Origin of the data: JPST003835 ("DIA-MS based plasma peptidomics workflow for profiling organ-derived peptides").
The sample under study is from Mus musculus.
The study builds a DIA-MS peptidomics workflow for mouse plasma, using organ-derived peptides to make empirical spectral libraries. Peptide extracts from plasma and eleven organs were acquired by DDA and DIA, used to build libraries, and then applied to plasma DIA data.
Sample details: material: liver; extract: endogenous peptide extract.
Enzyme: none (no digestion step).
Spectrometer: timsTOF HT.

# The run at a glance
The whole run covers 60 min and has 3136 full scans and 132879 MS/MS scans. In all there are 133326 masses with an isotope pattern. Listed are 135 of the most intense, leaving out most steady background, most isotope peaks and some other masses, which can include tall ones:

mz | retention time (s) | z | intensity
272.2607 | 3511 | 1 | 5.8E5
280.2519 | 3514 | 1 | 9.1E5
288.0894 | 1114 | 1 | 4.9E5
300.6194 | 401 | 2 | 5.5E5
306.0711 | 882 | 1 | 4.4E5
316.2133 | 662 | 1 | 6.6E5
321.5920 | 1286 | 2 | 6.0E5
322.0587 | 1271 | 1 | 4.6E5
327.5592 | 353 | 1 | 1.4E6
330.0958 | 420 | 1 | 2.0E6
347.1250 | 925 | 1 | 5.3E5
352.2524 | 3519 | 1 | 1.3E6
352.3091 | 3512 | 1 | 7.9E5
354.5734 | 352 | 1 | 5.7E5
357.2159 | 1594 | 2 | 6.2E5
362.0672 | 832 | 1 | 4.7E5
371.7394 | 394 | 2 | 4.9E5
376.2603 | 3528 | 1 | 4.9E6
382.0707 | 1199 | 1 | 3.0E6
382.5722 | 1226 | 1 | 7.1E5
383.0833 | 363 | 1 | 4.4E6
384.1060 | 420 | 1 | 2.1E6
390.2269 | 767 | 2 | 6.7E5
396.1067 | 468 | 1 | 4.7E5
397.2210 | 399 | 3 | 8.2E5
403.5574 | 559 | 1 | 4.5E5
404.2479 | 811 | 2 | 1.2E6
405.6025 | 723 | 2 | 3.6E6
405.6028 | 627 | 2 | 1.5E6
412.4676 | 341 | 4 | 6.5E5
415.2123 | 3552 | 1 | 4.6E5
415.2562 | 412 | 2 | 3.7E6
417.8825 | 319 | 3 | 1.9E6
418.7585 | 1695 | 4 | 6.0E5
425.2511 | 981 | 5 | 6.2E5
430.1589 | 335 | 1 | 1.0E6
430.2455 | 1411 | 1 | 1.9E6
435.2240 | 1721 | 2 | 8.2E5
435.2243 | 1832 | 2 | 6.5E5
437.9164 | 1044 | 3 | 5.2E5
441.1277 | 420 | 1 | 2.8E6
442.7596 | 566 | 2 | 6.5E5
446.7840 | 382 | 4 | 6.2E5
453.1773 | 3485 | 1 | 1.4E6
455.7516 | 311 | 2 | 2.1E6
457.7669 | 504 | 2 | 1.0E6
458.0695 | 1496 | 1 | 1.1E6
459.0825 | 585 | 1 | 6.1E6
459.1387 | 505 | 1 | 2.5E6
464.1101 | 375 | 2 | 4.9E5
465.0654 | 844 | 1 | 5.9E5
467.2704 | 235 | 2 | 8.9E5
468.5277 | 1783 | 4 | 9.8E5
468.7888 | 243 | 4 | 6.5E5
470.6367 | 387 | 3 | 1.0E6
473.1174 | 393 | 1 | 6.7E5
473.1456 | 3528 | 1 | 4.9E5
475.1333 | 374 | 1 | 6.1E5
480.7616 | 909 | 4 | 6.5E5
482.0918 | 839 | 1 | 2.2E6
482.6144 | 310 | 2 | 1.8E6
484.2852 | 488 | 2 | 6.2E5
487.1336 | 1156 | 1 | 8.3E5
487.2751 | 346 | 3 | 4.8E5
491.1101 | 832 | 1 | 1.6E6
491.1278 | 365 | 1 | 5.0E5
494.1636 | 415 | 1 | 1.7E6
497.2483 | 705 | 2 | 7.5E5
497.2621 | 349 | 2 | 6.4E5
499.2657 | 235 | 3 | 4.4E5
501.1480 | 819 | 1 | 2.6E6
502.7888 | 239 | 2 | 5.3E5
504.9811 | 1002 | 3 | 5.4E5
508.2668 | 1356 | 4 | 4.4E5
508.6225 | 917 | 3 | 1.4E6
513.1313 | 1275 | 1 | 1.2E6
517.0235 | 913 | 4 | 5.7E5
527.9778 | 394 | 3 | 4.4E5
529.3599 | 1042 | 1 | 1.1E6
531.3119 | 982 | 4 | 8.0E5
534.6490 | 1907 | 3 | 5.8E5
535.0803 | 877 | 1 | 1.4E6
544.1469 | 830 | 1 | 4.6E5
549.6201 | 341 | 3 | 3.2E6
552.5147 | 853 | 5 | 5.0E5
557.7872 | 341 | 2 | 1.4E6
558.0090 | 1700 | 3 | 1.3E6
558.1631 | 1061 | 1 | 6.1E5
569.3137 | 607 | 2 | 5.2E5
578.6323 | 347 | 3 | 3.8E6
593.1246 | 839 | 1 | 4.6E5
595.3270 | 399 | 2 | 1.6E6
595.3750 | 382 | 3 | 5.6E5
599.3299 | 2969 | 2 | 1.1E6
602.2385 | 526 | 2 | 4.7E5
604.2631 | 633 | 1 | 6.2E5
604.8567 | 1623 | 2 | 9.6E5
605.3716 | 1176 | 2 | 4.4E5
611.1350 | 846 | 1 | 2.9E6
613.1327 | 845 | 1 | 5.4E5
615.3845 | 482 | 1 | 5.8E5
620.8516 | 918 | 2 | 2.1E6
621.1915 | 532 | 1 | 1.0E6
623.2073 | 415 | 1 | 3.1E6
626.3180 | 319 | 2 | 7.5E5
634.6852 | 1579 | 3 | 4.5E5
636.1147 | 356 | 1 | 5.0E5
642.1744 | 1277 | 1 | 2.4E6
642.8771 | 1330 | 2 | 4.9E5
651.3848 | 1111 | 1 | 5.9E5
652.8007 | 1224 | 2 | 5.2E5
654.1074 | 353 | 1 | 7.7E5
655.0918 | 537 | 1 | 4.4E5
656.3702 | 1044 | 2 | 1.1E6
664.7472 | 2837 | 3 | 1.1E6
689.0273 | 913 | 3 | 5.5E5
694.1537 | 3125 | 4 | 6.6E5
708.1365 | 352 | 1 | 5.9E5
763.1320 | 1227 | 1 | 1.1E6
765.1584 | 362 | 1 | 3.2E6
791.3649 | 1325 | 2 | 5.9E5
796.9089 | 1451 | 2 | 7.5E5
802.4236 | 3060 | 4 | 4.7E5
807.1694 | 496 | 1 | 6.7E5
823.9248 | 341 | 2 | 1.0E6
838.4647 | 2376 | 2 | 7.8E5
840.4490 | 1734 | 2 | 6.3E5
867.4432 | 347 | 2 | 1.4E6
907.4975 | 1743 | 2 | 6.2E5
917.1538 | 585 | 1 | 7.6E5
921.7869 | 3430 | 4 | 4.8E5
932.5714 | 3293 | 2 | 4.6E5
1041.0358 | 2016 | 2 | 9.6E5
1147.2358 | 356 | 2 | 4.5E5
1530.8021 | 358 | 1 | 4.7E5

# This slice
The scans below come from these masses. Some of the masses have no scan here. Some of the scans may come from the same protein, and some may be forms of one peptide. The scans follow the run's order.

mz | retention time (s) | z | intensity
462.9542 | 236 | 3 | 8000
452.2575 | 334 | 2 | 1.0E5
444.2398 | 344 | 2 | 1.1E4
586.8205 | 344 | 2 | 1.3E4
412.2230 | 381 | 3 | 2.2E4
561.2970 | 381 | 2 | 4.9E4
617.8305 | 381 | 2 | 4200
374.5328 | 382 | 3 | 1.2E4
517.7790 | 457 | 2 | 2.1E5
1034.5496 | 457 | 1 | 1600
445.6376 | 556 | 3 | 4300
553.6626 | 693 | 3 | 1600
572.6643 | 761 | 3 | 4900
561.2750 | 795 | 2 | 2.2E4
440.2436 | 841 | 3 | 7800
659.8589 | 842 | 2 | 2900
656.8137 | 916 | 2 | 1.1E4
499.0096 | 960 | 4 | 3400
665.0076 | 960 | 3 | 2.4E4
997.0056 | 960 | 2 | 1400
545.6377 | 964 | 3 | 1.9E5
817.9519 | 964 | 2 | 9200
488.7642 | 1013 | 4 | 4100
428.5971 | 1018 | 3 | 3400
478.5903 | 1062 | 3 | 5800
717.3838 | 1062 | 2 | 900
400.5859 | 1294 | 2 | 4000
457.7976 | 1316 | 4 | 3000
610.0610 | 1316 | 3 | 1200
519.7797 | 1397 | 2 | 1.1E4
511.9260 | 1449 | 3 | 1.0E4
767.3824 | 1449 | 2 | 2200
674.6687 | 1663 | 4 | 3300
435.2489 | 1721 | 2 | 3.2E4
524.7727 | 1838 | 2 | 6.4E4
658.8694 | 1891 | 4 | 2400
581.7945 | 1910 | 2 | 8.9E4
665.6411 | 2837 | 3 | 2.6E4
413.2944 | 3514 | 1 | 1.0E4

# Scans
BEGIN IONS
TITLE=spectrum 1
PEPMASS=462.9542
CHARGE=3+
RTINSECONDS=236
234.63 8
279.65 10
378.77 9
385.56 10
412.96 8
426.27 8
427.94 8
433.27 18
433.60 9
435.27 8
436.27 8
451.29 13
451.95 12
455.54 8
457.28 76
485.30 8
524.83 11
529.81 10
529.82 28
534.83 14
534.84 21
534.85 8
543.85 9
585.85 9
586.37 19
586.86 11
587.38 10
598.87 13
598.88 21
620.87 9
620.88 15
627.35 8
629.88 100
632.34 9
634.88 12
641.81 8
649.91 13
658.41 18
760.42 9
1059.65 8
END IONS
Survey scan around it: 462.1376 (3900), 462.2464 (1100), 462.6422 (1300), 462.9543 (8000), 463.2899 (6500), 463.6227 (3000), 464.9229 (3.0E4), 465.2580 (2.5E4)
Match: KSLIGKKGQQKTA (99%)
Source protein: Histone H2A.V (H2az2, Q3THW5)
Fragment annotation:
ion	m/z
y12++	629.88
prec-NH3+++	457.28
y10++	529.82
y11++	586.37
b10++	534.83
b11++	598.87
y5-NH3++	279.65
y6	632.34
y12-H2O++	620.87
y7	760.42

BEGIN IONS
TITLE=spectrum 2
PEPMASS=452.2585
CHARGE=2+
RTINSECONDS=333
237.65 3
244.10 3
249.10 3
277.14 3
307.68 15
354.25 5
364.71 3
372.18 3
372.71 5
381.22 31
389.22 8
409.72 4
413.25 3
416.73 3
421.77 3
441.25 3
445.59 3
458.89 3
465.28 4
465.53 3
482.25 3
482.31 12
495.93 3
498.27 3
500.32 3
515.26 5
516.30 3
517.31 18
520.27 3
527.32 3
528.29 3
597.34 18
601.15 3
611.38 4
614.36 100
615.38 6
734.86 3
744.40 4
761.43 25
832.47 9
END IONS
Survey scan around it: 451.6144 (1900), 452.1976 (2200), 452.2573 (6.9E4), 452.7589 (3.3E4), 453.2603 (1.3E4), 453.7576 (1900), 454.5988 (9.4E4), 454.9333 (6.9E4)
Match: AAFPKKQN (99%)
Source protein: Cytochrome c oxidase subunit 7A2, mitochondrial (Cox7a2, P48771)
Fragment annotation:
ion	m/z
y5	614.36
y6++	381.22
y6	761.43
y5-NH3	597.34
y4	517.31
y5++	307.68
int PKKQ	482.31
y7	832.47
y3	389.22
int PKK	354.25
y6-NH3++	372.71
y6-NH3	744.40
y3-NH3	372.18
y7++	416.73
b5-NH3	498.27

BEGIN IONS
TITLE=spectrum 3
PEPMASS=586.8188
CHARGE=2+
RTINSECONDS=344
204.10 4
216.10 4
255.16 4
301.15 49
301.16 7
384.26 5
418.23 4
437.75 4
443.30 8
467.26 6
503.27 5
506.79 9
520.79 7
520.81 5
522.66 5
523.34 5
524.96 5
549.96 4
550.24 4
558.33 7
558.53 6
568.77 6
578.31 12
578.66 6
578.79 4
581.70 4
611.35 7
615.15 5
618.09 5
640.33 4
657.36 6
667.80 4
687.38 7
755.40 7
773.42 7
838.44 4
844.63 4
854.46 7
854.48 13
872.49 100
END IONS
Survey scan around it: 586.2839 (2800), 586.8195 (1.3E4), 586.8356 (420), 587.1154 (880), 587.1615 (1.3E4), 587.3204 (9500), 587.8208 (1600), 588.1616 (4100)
Match: SKKVDQSVPAN (99%)
Source protein: Small ribosomal subunit protein mS31 (Mrps31, Q61733)
Fragment annotation:
ion	m/z
b8	872.49
y3	301.15
b8-H2O	854.48
prec-NH3++	578.31
b4	443.30
b5	558.33
b7	773.42
b10++	520.79

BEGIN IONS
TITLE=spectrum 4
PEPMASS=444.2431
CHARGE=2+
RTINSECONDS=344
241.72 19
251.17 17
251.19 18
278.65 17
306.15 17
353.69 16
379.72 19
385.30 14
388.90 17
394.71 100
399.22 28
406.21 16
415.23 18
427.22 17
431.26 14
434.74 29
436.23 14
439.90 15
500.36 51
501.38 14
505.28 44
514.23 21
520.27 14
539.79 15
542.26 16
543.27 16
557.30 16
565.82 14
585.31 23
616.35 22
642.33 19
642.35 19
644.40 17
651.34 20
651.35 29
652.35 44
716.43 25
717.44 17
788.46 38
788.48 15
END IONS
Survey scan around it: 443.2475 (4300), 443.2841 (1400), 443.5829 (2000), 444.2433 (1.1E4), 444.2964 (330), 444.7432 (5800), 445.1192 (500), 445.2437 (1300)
Match: VHGYKGVQ (98%)
Source protein: L-gulonolactone oxidase (Gulo, P58710)
Fragment annotation:
ion	m/z
y7++	394.71
y6	651.35
b5	585.31
b6	642.33
y4	431.26

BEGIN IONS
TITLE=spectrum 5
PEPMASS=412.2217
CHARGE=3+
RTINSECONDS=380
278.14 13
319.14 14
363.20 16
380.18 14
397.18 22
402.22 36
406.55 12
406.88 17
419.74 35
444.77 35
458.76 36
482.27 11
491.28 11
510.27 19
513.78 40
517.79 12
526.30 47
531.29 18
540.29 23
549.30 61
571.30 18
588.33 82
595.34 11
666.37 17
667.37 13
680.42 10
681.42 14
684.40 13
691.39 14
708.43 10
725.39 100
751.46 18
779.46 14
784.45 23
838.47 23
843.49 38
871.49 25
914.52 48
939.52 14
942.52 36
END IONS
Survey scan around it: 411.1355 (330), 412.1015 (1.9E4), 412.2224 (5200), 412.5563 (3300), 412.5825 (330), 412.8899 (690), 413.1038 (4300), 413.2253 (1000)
Match: HASTLHRLYH (99%)
Source protein: Eukaryotic translation initiation factor 3 subunit A (Eif3a, P23116)
Fragment annotation:
ion	m/z
y5	725.39
y4	588.33
y9++	549.30
y8++	513.78
b7++	402.22
b8++	458.76
y6++	419.74
y6	838.47
b9++	540.29
b4	397.18
b5	510.27
b9-H2O++	531.29
y4-NH3	571.30
y5++	363.20
y7	939.52
y2	319.14
a5	482.27

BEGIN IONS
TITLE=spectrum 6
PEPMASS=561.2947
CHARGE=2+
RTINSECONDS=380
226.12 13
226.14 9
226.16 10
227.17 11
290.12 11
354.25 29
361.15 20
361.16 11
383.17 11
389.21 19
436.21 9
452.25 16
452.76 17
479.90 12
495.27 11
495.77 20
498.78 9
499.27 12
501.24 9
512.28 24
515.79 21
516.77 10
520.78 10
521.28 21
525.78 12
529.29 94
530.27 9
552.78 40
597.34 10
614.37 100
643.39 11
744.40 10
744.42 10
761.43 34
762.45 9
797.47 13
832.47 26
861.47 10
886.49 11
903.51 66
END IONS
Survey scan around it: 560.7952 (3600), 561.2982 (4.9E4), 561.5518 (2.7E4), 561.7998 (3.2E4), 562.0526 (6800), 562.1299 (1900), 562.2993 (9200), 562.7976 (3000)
Relative to scan 2, the neutral mass is about 218.07 Da heavier. Recurring here: that scan's y3, y5, y6 and y7. Shifted by that mass, divided by the ion's charge: scan 2's y7++ to 525.78 (y9++ here).
Match: AM[Oxidation]AAFPKKQN (99%)
Source protein: Cytochrome c oxidase subunit 7A2, mitochondrial (Cox7a2, P48771)
Fragment annotation:
ion	m/z
y5	614.37
prec-CH4SO++	529.29
y8	903.51
prec-NH3++	552.78
y6	761.43
int PKK	354.25
y7	832.47
b4	361.15
y3	389.21
y8++	452.25
b3-CH4SO	226.12
b8-CH4SO	797.47
y9++	525.78
b9++	495.27
y8-NH3	886.49
b8	861.47
y5-NH3	597.34
y6-NH3	744.40

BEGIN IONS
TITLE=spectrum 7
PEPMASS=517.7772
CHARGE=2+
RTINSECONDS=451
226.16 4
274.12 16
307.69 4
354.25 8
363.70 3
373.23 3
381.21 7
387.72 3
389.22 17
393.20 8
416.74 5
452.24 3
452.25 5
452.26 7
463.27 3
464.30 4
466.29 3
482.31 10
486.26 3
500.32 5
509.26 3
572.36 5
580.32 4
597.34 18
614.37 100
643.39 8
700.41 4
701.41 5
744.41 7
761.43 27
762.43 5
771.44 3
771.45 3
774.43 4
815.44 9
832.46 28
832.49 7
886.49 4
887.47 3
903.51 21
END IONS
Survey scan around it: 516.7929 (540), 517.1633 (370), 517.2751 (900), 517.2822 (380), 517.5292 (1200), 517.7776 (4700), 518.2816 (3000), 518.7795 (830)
Relative to scan 2, the neutral mass is about 131.04 Da heavier. Shared peaks include that scan's y3, y5, y5++, y6, y6++, y7 and y7++.
Match: MAAFPKKQN (99%)
Source protein: Cytochrome c oxidase subunit 7A2, mitochondrial (Cox7a2, P48771)
Fragment annotation:
ion	m/z
y5	614.37
y7	832.46
y6	761.43
y8	903.51
y5-NH3	597.34
y3	389.22
b3	274.12
int PKKQ	482.31
y7-NH3	815.44
int PKK	354.25
y8++	452.26
y6-NH3	744.41
y6++	381.21
y7++	416.74
y5++	307.69
int PK	226.16
y8-NH3	886.49
b7	774.43
prec-NH3++	509.26
b7++	387.72

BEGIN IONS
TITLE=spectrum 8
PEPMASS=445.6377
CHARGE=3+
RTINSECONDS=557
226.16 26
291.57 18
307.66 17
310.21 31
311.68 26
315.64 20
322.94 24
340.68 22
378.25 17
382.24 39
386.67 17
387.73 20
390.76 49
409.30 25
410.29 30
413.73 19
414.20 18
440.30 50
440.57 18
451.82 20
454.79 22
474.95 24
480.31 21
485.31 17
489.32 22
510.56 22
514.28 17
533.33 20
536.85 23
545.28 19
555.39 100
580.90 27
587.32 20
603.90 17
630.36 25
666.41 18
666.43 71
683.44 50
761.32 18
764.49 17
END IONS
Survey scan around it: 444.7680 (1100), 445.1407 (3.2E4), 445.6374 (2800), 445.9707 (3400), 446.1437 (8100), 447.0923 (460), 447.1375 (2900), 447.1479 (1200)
Match: KGKLPKQPVIVK (90%)
Source protein: Large ribosomal subunit protein uL15 (Rpl27a, P14115)
Fragment annotation:
ion	m/z
y5	555.39
y6	683.44
b7++	390.76
b7-NH3++	382.24
int PVI	310.21
b4-H2O	409.30
b10-NH3++	536.85
b9-NH3++	480.31
y6-NH3	666.41
y11++	603.90

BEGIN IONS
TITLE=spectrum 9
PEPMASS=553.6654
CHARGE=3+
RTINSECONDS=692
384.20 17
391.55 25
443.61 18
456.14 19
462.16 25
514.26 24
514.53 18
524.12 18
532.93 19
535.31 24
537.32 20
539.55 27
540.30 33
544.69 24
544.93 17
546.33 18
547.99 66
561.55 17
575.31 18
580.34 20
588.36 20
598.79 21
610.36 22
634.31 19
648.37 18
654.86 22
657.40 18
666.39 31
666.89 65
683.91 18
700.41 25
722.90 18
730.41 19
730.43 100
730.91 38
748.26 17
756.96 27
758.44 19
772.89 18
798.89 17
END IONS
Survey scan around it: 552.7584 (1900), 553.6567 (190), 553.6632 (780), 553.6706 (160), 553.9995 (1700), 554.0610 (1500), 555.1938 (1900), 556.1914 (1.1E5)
Match: AKQIQEARKAFKIQ (90%)
Source protein: Glutathione S-transferase A1 (Gsta1, P13745)
Fragment annotation:
ion	m/z
y12++	730.43
prec-NH3+++	547.99
y11++	666.39
b13++	756.96
b12++	700.41
y4	535.31
y9-NH3++	537.32
y11-H2O++	657.40

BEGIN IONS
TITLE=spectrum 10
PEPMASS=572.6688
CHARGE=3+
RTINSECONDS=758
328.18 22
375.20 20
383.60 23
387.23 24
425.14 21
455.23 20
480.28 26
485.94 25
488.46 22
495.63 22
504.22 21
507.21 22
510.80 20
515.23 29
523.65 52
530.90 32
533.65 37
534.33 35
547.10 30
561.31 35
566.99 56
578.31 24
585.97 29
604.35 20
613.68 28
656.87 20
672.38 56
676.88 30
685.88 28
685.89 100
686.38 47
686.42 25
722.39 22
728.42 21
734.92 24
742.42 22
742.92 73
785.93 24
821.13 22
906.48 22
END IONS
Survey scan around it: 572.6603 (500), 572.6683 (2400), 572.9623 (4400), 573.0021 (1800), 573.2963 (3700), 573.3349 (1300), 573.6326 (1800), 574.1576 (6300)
Match: KKFAQSTNLKSHILT (60%)
Source protein: Transcriptional repressor protein YY1 (Yy1, Q00899) (or a close relative), if the peptide is right
Fragment annotation:
ion	m/z
prec-NH3+++	566.99
b6-H2O	672.38
b12-H2O++	676.88
b12++	685.88
b7-H2O++	387.23
y14-NH3++	785.93
b13++	742.42
y12++	656.87

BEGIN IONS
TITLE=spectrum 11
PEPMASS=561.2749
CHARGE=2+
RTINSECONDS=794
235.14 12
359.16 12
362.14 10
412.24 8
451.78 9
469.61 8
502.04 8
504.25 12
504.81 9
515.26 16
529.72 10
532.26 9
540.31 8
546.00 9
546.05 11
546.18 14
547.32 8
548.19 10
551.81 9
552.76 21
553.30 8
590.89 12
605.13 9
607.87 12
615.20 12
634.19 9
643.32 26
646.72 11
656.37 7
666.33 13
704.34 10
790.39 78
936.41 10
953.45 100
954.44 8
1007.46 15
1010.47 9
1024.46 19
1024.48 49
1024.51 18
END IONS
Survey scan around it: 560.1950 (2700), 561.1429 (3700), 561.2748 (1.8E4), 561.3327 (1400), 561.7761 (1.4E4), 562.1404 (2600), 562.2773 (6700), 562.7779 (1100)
Match: PAYFQRPEN (99%)
Source protein: Eukaryotic translation initiation factor 3 subunit A (Eif3a, P23116)
Fragment annotation:
ion	m/z
y7	953.45
y6	790.39
y8	1024.48
y5	643.32
prec-NH3++	552.76
y4	515.26
y8-NH3	1007.46
y3	359.16
y7-NH3	936.41

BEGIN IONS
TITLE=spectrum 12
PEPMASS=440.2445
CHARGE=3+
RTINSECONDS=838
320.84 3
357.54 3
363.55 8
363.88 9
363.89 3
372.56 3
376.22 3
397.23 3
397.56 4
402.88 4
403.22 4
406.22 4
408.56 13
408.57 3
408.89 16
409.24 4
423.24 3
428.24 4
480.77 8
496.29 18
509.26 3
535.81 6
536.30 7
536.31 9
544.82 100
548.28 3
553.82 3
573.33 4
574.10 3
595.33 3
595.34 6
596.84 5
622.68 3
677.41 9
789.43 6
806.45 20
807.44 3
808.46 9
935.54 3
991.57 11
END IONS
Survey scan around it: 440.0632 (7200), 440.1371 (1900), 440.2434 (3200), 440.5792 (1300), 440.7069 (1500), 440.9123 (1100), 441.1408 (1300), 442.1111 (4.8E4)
Match: [Acetyl]-STPGKENFRLK (99%)
Source protein: Importin subunit alpha-5 (Kpna1, Q60960)
Fragment annotation:
ion	m/z
y9++	544.82
y6	806.45
y8++	496.29
y8	991.57
y9+++ isotope	363.88
y5	677.41
y9+++	363.55
y9-NH3++	536.30
y6-NH3	789.43
y9-H2O++	535.81
y10+++ isotope	397.56
y10++	595.33
y10+++	397.23

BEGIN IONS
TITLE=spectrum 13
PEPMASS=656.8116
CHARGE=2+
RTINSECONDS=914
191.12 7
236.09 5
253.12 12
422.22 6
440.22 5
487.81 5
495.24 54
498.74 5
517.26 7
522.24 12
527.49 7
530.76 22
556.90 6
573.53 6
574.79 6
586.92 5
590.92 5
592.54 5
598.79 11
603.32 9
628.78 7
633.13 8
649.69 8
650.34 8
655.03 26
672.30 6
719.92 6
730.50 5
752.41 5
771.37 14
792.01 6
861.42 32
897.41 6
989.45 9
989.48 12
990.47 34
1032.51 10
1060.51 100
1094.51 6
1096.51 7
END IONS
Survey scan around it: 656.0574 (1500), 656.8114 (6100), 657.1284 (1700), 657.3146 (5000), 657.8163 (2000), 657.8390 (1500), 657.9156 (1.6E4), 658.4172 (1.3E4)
Match: AFVEREEQAYA (98%)
Source protein: Secernin-2 (Scrn2, Q8VCA8)
Fragment annotation:
ion	m/z
b9	1060.51
b8++	495.24
b7	861.42
b9++	530.76
b9-NH3++	522.24
b8	989.48
y2	253.12
b5	603.32
a2	191.12
y9	1094.51

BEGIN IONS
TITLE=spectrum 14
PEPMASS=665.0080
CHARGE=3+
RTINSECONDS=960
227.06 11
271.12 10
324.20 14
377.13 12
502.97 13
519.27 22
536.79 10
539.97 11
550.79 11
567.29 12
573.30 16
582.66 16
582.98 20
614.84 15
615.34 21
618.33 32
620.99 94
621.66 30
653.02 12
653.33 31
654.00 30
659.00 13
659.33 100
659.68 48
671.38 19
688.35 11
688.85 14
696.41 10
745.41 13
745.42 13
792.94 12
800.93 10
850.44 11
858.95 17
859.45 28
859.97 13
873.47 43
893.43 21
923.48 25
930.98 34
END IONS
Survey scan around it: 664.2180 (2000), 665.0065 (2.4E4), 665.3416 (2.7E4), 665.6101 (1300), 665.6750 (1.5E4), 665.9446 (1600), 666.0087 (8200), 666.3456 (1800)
Match: FENKVPEKQKLFQEDN (99%)
Source protein: Cytochrome c oxidase subunit 7A2, mitochondrial (Cox7a2, P48771)
Fragment annotation:
ion	m/z
prec-NH3+++	659.33
b14++	873.47
b15++	930.98
b5	618.33
y14++ isotope	859.45
y15++	923.48
b4	519.27
y7	893.43
b10++ isotope	615.34
b11++	671.38
y14++	858.95
b10++	614.84
y11++ isotope	688.85
prec-H2O+++	659.00
y13-H2O++	792.94
y3	377.13
y11++	688.35
b9++	550.79
y14-NH3++	850.44

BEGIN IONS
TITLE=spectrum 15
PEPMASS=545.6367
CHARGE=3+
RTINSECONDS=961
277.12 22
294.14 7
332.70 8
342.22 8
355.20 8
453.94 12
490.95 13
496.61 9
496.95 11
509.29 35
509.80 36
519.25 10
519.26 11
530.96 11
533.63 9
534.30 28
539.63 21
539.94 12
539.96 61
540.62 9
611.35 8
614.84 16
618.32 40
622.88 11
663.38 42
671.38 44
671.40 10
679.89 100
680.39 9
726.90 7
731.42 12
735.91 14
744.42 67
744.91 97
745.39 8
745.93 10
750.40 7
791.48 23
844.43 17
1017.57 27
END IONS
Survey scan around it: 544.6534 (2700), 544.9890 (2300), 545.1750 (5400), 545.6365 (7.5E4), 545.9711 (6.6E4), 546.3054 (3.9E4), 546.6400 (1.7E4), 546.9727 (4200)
Relative to scan 14, this peptide measures about 358.11 Da lighter. The peaks in common include scan 14's b4, b5, b10++ and b11++. Moved by the same mass, divided by the ion's charge: that scan's y11++ to 509.29 (y8++ here), y14++ to 679.89 (y11++ here), y15++ to 744.42 (y12++ here).
Match: FENKVPEKQKLFQ (99%)
Source protein: Cytochrome c oxidase subunit 7A2, mitochondrial (Cox7a2, P48771)
Fragment annotation:
ion	m/z
y11++	679.89
b12++	744.91
y12++	744.42
prec-NH3+++	539.96
b11++	671.38
y5	663.38
b5	618.32
y8++ isotope	509.80
y8++	509.29
y8	1017.57
y6	791.48
b2	277.12
prec-H2O+++	539.63
b7	844.43
b10++	614.84
b12-H2O++	735.91
y12+++ isotope	496.95
b4	519.26
y10++	622.88
y12+++	496.61
int PEKQK	611.35
int PEK	355.20
y2	294.14

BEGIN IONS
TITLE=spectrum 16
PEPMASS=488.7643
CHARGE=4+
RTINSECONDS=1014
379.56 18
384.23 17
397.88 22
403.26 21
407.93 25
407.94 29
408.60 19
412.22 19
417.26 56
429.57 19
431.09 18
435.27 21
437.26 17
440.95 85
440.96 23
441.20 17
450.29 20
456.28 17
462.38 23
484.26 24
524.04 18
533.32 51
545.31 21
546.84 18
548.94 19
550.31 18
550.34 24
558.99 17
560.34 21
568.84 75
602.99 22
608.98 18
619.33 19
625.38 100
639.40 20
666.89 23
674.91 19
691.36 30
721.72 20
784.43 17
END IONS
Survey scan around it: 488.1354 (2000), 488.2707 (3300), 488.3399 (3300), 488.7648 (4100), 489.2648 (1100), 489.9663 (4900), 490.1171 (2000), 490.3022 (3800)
Match: KSGNALFHASTLHRLYH (50%); else QNDLLGHSKTRAFITHGG (5%)
Source protein: Eukaryotic translation initiation factor 3 subunit A (Eif3a, P23116), if the peptide is right
Fragment annotation for the leading candidate:
ion	m/z
y11++	691.36
prec-H2O++++	484.26
b15+++	545.31
y10+++	412.22

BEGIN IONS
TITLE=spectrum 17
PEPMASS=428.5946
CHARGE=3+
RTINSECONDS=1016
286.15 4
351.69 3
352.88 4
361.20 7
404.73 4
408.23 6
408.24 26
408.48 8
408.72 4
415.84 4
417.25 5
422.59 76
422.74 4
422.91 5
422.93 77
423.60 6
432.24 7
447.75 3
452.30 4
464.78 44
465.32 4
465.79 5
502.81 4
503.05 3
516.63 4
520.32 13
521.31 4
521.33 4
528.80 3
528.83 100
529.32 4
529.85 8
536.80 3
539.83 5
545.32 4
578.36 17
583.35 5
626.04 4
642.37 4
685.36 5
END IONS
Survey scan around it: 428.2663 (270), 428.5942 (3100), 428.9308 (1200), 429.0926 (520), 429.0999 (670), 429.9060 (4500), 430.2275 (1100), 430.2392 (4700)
Match: QVKLLNRAWR (98%)
Source protein: ER membrane protein complex subunit 1 (Emc1, Q8C7X2)
Fragment annotation:
ion	m/z
y8++	528.83
prec-NH3+++	422.93
prec-H2O+++	422.59
y7++	464.78
y6++	408.24
y9++	578.36
y8-NH3++	520.32
y3	432.24
y2	361.20
y5-NH3	685.36
y5++	351.69

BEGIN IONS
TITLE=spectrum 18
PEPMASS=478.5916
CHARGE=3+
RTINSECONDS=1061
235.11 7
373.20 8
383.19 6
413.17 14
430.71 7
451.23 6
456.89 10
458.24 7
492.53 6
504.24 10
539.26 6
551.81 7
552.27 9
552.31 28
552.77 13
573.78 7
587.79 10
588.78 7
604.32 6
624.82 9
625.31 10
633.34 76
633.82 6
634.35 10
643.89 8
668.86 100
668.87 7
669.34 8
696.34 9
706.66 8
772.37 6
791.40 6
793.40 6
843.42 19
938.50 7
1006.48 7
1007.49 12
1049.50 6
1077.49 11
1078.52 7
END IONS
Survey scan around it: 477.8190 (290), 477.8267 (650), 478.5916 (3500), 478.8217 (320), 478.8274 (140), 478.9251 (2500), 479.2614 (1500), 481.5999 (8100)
Match: PAYFQRPENALK (90%)
Source protein: Eukaryotic translation initiation factor 3 subunit A (Eif3a, P23116)
Fragment annotation:
ion	m/z
y11++	668.86
y10++	633.34
b7-NH3	843.42
b10++	587.79
y10-NH3++	624.82
b9++	552.27
b6-H2O++	373.20
y9++	551.81

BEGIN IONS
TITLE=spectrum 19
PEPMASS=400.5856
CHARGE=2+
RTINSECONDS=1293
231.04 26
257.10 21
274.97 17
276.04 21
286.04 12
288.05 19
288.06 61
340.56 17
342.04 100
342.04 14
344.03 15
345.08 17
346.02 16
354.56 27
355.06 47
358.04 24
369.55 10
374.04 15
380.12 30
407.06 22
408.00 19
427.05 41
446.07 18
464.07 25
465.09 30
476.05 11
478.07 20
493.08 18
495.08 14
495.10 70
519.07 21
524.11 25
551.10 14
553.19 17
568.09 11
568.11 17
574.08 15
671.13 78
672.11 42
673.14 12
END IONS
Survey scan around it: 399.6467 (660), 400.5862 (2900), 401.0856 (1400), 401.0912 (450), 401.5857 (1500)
Match: no reliable match

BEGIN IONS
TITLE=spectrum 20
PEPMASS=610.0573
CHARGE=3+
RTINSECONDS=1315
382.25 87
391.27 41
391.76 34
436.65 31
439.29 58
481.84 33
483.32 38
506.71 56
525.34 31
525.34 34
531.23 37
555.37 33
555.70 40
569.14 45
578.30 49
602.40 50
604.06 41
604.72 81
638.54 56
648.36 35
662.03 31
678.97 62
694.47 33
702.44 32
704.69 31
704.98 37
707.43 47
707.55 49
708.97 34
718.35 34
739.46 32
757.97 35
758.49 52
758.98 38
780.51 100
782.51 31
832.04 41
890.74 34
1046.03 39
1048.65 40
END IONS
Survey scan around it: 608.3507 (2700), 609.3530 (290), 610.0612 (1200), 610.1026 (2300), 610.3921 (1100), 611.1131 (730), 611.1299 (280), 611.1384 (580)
Match: KGKLPKQPVIVKAKFF (90%)
Source protein: Large ribosomal subunit protein uL15 (Rpl27a, P14115)
Fragment annotation:
ion	m/z
b7	780.51
b7-NH3++	382.25
b8++	439.29
b14++	758.49
prec-H2O+++	604.06
b15++	832.04
y9	1048.65
y13++	757.97
b13++	694.47
y6	739.46

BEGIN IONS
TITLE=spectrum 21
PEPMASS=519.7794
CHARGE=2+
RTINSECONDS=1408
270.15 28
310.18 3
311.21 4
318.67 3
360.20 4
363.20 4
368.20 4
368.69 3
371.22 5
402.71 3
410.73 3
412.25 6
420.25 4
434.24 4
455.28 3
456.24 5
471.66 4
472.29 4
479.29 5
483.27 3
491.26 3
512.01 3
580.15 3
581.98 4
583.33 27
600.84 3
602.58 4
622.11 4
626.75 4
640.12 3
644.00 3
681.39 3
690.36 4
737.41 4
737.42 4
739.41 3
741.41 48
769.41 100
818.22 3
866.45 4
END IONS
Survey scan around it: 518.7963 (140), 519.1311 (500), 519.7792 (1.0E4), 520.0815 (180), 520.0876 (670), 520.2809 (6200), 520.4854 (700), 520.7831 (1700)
Match: GRQLQWPPG (80%)
Source protein: Adenosine 5'-monophosphoramidase HINT2 (Hint2, Q9D0S9), if the peptide is right
Fragment annotation:
ion	m/z
b6	769.41
a6	741.41
y3	270.15
b5	583.33
b7	866.45
b4	455.28
y8++	491.26

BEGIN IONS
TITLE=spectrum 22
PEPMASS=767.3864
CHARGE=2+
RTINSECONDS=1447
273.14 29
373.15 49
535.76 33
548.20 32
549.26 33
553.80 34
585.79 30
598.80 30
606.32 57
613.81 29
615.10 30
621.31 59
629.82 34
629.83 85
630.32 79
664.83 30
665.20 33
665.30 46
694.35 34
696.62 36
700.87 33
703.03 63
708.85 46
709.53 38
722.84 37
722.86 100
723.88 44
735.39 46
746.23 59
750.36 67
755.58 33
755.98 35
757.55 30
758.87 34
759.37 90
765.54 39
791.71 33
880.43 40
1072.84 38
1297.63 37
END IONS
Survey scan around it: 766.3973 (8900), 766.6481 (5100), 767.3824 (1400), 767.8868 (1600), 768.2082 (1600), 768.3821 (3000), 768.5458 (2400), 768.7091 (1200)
Match: VHGYKGVQFQNWA (90%)
Source protein: L-gulonolactone oxidase (Gulo, P58710)
Fragment annotation:
ion	m/z
b12++	722.86
b11-NH3++	621.31
y3-NH3	373.15
y5	665.30
y11	1297.63
b11++	629.82
prec-NH3++	758.87

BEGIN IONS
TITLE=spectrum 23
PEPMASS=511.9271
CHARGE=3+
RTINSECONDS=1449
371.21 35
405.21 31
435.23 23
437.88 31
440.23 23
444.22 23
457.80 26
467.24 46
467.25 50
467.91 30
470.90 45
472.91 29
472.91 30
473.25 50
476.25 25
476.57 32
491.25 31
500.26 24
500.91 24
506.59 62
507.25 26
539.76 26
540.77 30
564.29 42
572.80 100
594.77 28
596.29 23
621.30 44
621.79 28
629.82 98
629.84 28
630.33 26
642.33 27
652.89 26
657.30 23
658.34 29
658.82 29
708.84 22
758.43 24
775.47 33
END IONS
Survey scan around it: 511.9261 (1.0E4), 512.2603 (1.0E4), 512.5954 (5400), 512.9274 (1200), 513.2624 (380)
Match: VHGYKGVQFQNWA (90%)
Source protein: L-gulonolactone oxidase (Gulo, P58710)
Fragment annotation:
ion	m/z
b10++	572.80
b11++	629.82
b11-NH3++	621.30
b10-NH3++	564.29
b6	642.33
b9-NH3++	500.26
b8++	435.23

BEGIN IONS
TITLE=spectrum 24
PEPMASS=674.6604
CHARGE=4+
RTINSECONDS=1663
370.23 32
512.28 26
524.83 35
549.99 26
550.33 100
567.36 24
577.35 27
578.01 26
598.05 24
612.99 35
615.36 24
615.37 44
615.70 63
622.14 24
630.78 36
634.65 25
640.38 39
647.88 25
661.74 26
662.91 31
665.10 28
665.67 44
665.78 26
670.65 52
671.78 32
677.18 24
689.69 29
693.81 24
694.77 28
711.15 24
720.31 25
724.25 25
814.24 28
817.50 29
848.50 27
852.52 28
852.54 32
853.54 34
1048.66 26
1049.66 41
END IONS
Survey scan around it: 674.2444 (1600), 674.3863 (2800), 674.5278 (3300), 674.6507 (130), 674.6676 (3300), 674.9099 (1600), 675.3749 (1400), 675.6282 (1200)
Match: SGYYKVLGKGKLPKQPVIVKAKFF (90%)
Source protein: Large ribosomal subunit protein uL15 (Rpl27a, P14115)
Fragment annotation:
ion	m/z
y5	640.38
y9++	524.83
y7	852.54
y6++	370.23
b15+++	549.99
y9	1048.66
y4	512.28
b12++	647.88
y15+++	567.36
b17+++	615.36

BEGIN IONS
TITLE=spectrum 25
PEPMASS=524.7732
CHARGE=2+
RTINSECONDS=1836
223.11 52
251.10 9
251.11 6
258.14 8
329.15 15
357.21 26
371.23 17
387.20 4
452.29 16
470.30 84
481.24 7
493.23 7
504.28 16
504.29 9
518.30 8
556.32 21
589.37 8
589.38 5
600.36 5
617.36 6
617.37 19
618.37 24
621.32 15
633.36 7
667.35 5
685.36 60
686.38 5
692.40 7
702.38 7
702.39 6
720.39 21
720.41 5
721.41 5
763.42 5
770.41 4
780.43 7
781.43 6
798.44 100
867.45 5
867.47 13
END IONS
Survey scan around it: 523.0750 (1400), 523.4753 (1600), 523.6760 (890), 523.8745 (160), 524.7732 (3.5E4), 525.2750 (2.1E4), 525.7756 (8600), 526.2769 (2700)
Match: SYLEKVFY (99%)
Source protein: L-gulonolactone oxidase (Gulo, P58710)
Fragment annotation:
ion	m/z
y6	798.44
int LEKV	470.30
y5	685.36
a2	223.11
int EKV	357.21
b6	720.39
y4	556.32
int LEK	371.23
y2	329.15
b5	621.32
b2	251.10
int EK	258.14
a6	692.40
y6-H2O	780.43
b4	493.23
b6-H2O	702.38
y6-NH3	781.43
y5-H2O	667.35
b7	867.45

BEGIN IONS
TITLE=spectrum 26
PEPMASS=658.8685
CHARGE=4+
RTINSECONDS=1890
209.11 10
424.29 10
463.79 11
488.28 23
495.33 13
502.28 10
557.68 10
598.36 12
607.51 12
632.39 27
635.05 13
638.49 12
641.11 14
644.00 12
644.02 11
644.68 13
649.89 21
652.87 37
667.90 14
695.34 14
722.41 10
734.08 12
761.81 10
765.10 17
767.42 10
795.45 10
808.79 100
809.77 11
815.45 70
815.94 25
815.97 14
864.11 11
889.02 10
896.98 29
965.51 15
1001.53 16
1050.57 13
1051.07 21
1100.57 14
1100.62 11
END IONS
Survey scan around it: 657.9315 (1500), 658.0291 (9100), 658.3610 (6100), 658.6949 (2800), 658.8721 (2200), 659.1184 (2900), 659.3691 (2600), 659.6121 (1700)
Match: AHPKVVAHYPVEVRFTRGDDILL (90%)
Source protein: L-gulonolactone oxidase (Gulo, P58710)
Fragment annotation:
ion	m/z
y21+++	808.79
y14++	815.45
y11++	652.87
y15++	896.98
b6	632.39
y18++ isotope	1051.07
y16++	965.51
y22++++	641.11
int PKVVA	495.33
y18++	1050.57
y16+++	644.00
b10	1100.62
b2	209.11
b9++	502.28
int PKVV	424.29

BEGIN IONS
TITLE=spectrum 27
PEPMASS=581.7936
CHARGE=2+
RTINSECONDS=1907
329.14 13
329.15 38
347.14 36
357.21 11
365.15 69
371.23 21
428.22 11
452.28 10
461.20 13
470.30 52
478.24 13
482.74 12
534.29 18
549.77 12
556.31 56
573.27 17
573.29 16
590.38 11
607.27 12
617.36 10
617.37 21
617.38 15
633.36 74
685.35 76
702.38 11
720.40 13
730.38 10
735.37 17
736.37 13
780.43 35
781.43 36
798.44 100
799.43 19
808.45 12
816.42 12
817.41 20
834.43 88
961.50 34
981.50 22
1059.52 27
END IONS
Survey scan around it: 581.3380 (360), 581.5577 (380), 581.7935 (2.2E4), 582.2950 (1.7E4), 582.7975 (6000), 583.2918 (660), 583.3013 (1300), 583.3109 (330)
Compared with scan 25, this peptide measures about 114.04 Da heavier. The peaks in common include scan 25's y2, y4, y5 and y6. Moved by the same mass: that scan's b2 to 365.15 (b3 here), b4 to 607.27 (b5 here), b5 to 735.37 (b6 here), b6 to 834.43 (b7 here), b7 to 981.50 (b8 here).
Match: NSYLEKVFY (99%)
Source protein: L-gulonolactone oxidase (Gulo, P58710)
Fragment annotation:
ion	m/z
y6	798.44
b7	834.43
y5	685.35
b3	365.15
y4	556.31
y2	329.15
b3-H2O	347.14
y6-H2O isotope	781.43
y6-H2O	780.43
y7	961.50
b8	981.50
int LEK	371.23
b7-NH3	817.41
int YLEK	534.29
prec-NH3++	573.27
b6	735.37
b4-NH3	461.20
b5	607.27
b7-H2O	816.42
b8-NH3++	482.74
y3	428.22
int EKV	357.21

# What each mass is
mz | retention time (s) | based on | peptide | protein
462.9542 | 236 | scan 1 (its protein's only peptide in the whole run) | KSLIGKKGQQKTA | H2az2 (rests on one peptide)
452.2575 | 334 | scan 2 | AAFPKKQN | Cox7a2
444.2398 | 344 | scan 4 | VHGYKGVQ | Gulo
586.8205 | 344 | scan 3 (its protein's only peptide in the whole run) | SKKVDQSVPAN | Mrps31 (rests on one peptide)
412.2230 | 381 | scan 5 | HASTLHRLYH | Eif3a
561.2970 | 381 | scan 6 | AM[Oxidation]AAFPKKQN | Cox7a2
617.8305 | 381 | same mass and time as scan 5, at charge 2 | HASTLHRLYH | Eif3a
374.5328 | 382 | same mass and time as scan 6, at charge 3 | AM[Oxidation]AAFPKKQN | Cox7a2
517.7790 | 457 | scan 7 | MAAFPKKQN | Cox7a2
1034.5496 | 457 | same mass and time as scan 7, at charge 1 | MAAFPKKQN | Cox7a2
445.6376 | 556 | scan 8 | KGKLPKQPVIVK | Rpl27a
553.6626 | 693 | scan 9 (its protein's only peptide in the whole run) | AKQIQEARKAFKIQ | Gsta1 (rests on one peptide)
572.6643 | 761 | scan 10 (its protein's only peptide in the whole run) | KKFAQSTNLKSHILT (uncertain) | Yy1 (or a close relative), if the peptide is right (rests on one peptide)
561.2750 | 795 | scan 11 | PAYFQRPEN | Eif3a
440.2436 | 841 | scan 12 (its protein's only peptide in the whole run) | [Acetyl]-STPGKENFRLK | Kpna1 (rests on one peptide)
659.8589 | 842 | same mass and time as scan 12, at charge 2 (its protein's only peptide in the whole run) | [Acetyl]-STPGKENFRLK | Kpna1 (rests on one peptide)
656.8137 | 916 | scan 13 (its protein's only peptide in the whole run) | AFVEREEQAYA | Scrn2 (rests on one peptide)
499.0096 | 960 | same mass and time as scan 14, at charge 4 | FENKVPEKQKLFQEDN | Cox7a2
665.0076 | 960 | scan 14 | FENKVPEKQKLFQEDN | Cox7a2
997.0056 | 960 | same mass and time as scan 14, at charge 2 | FENKVPEKQKLFQEDN | Cox7a2
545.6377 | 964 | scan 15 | FENKVPEKQKLFQ | Cox7a2
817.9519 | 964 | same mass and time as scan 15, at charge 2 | FENKVPEKQKLFQ | Cox7a2
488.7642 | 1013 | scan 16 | KSGNALFHASTLHRLYH (only a guess) | Eif3a, if the peptide is right
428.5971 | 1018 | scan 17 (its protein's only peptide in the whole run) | QVKLLNRAWR | Emc1 (rests on one peptide)
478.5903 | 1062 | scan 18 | PAYFQRPENALK | Eif3a
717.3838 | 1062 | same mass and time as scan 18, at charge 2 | PAYFQRPENALK | Eif3a
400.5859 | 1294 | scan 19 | unlabelled | -
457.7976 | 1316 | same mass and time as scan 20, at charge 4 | KGKLPKQPVIVKAKFF | Rpl27a
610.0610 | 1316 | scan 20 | KGKLPKQPVIVKAKFF | Rpl27a
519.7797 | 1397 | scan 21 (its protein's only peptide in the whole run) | GRQLQWPPG (uncertain) | Hint2, if the peptide is right (rests on one peptide)
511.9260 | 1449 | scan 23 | VHGYKGVQFQNWA | Gulo
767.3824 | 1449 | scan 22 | VHGYKGVQFQNWA | Gulo
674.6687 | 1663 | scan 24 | SGYYKVLGKGKLPKQPVIVKAKFF | Rpl27a
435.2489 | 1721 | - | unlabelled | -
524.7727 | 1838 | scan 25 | SYLEKVFY | Gulo
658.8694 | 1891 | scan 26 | AHPKVVAHYPVEVRFTRGDDILL | Gulo
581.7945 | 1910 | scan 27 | NSYLEKVFY | Gulo
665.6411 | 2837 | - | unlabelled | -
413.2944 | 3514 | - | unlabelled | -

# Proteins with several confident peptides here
- Scans 2, 6, 7, 14 and 15: 5 peptides of Cytochrome c oxidase subunit 7A2, mitochondrial (Cox7a2, P48771). These scans cover residues 24-39 and 74-83 of its 83 residues.
- Scans 4, 22, 23, 25, 26 and 27: 5 peptides of L-gulonolactone oxidase (Gulo, P58710). These scans cover residues 2-14, 329-351 and 432-440 of its 440 residues.
- Scans 5, 11 and 18: 3 peptides of Eukaryotic translation initiation factor 3 subunit A (Eif3a, P23116). These scans cover residues 2-13 and 292-301 of its 1344 residues. Scan 16 may belong here too.
- Scans 8, 20 and 24: 3 peptides of Large ribosomal subunit protein uL15 (Rpl27a, P14115). These scans cover residues 106-129 of its 148 residues.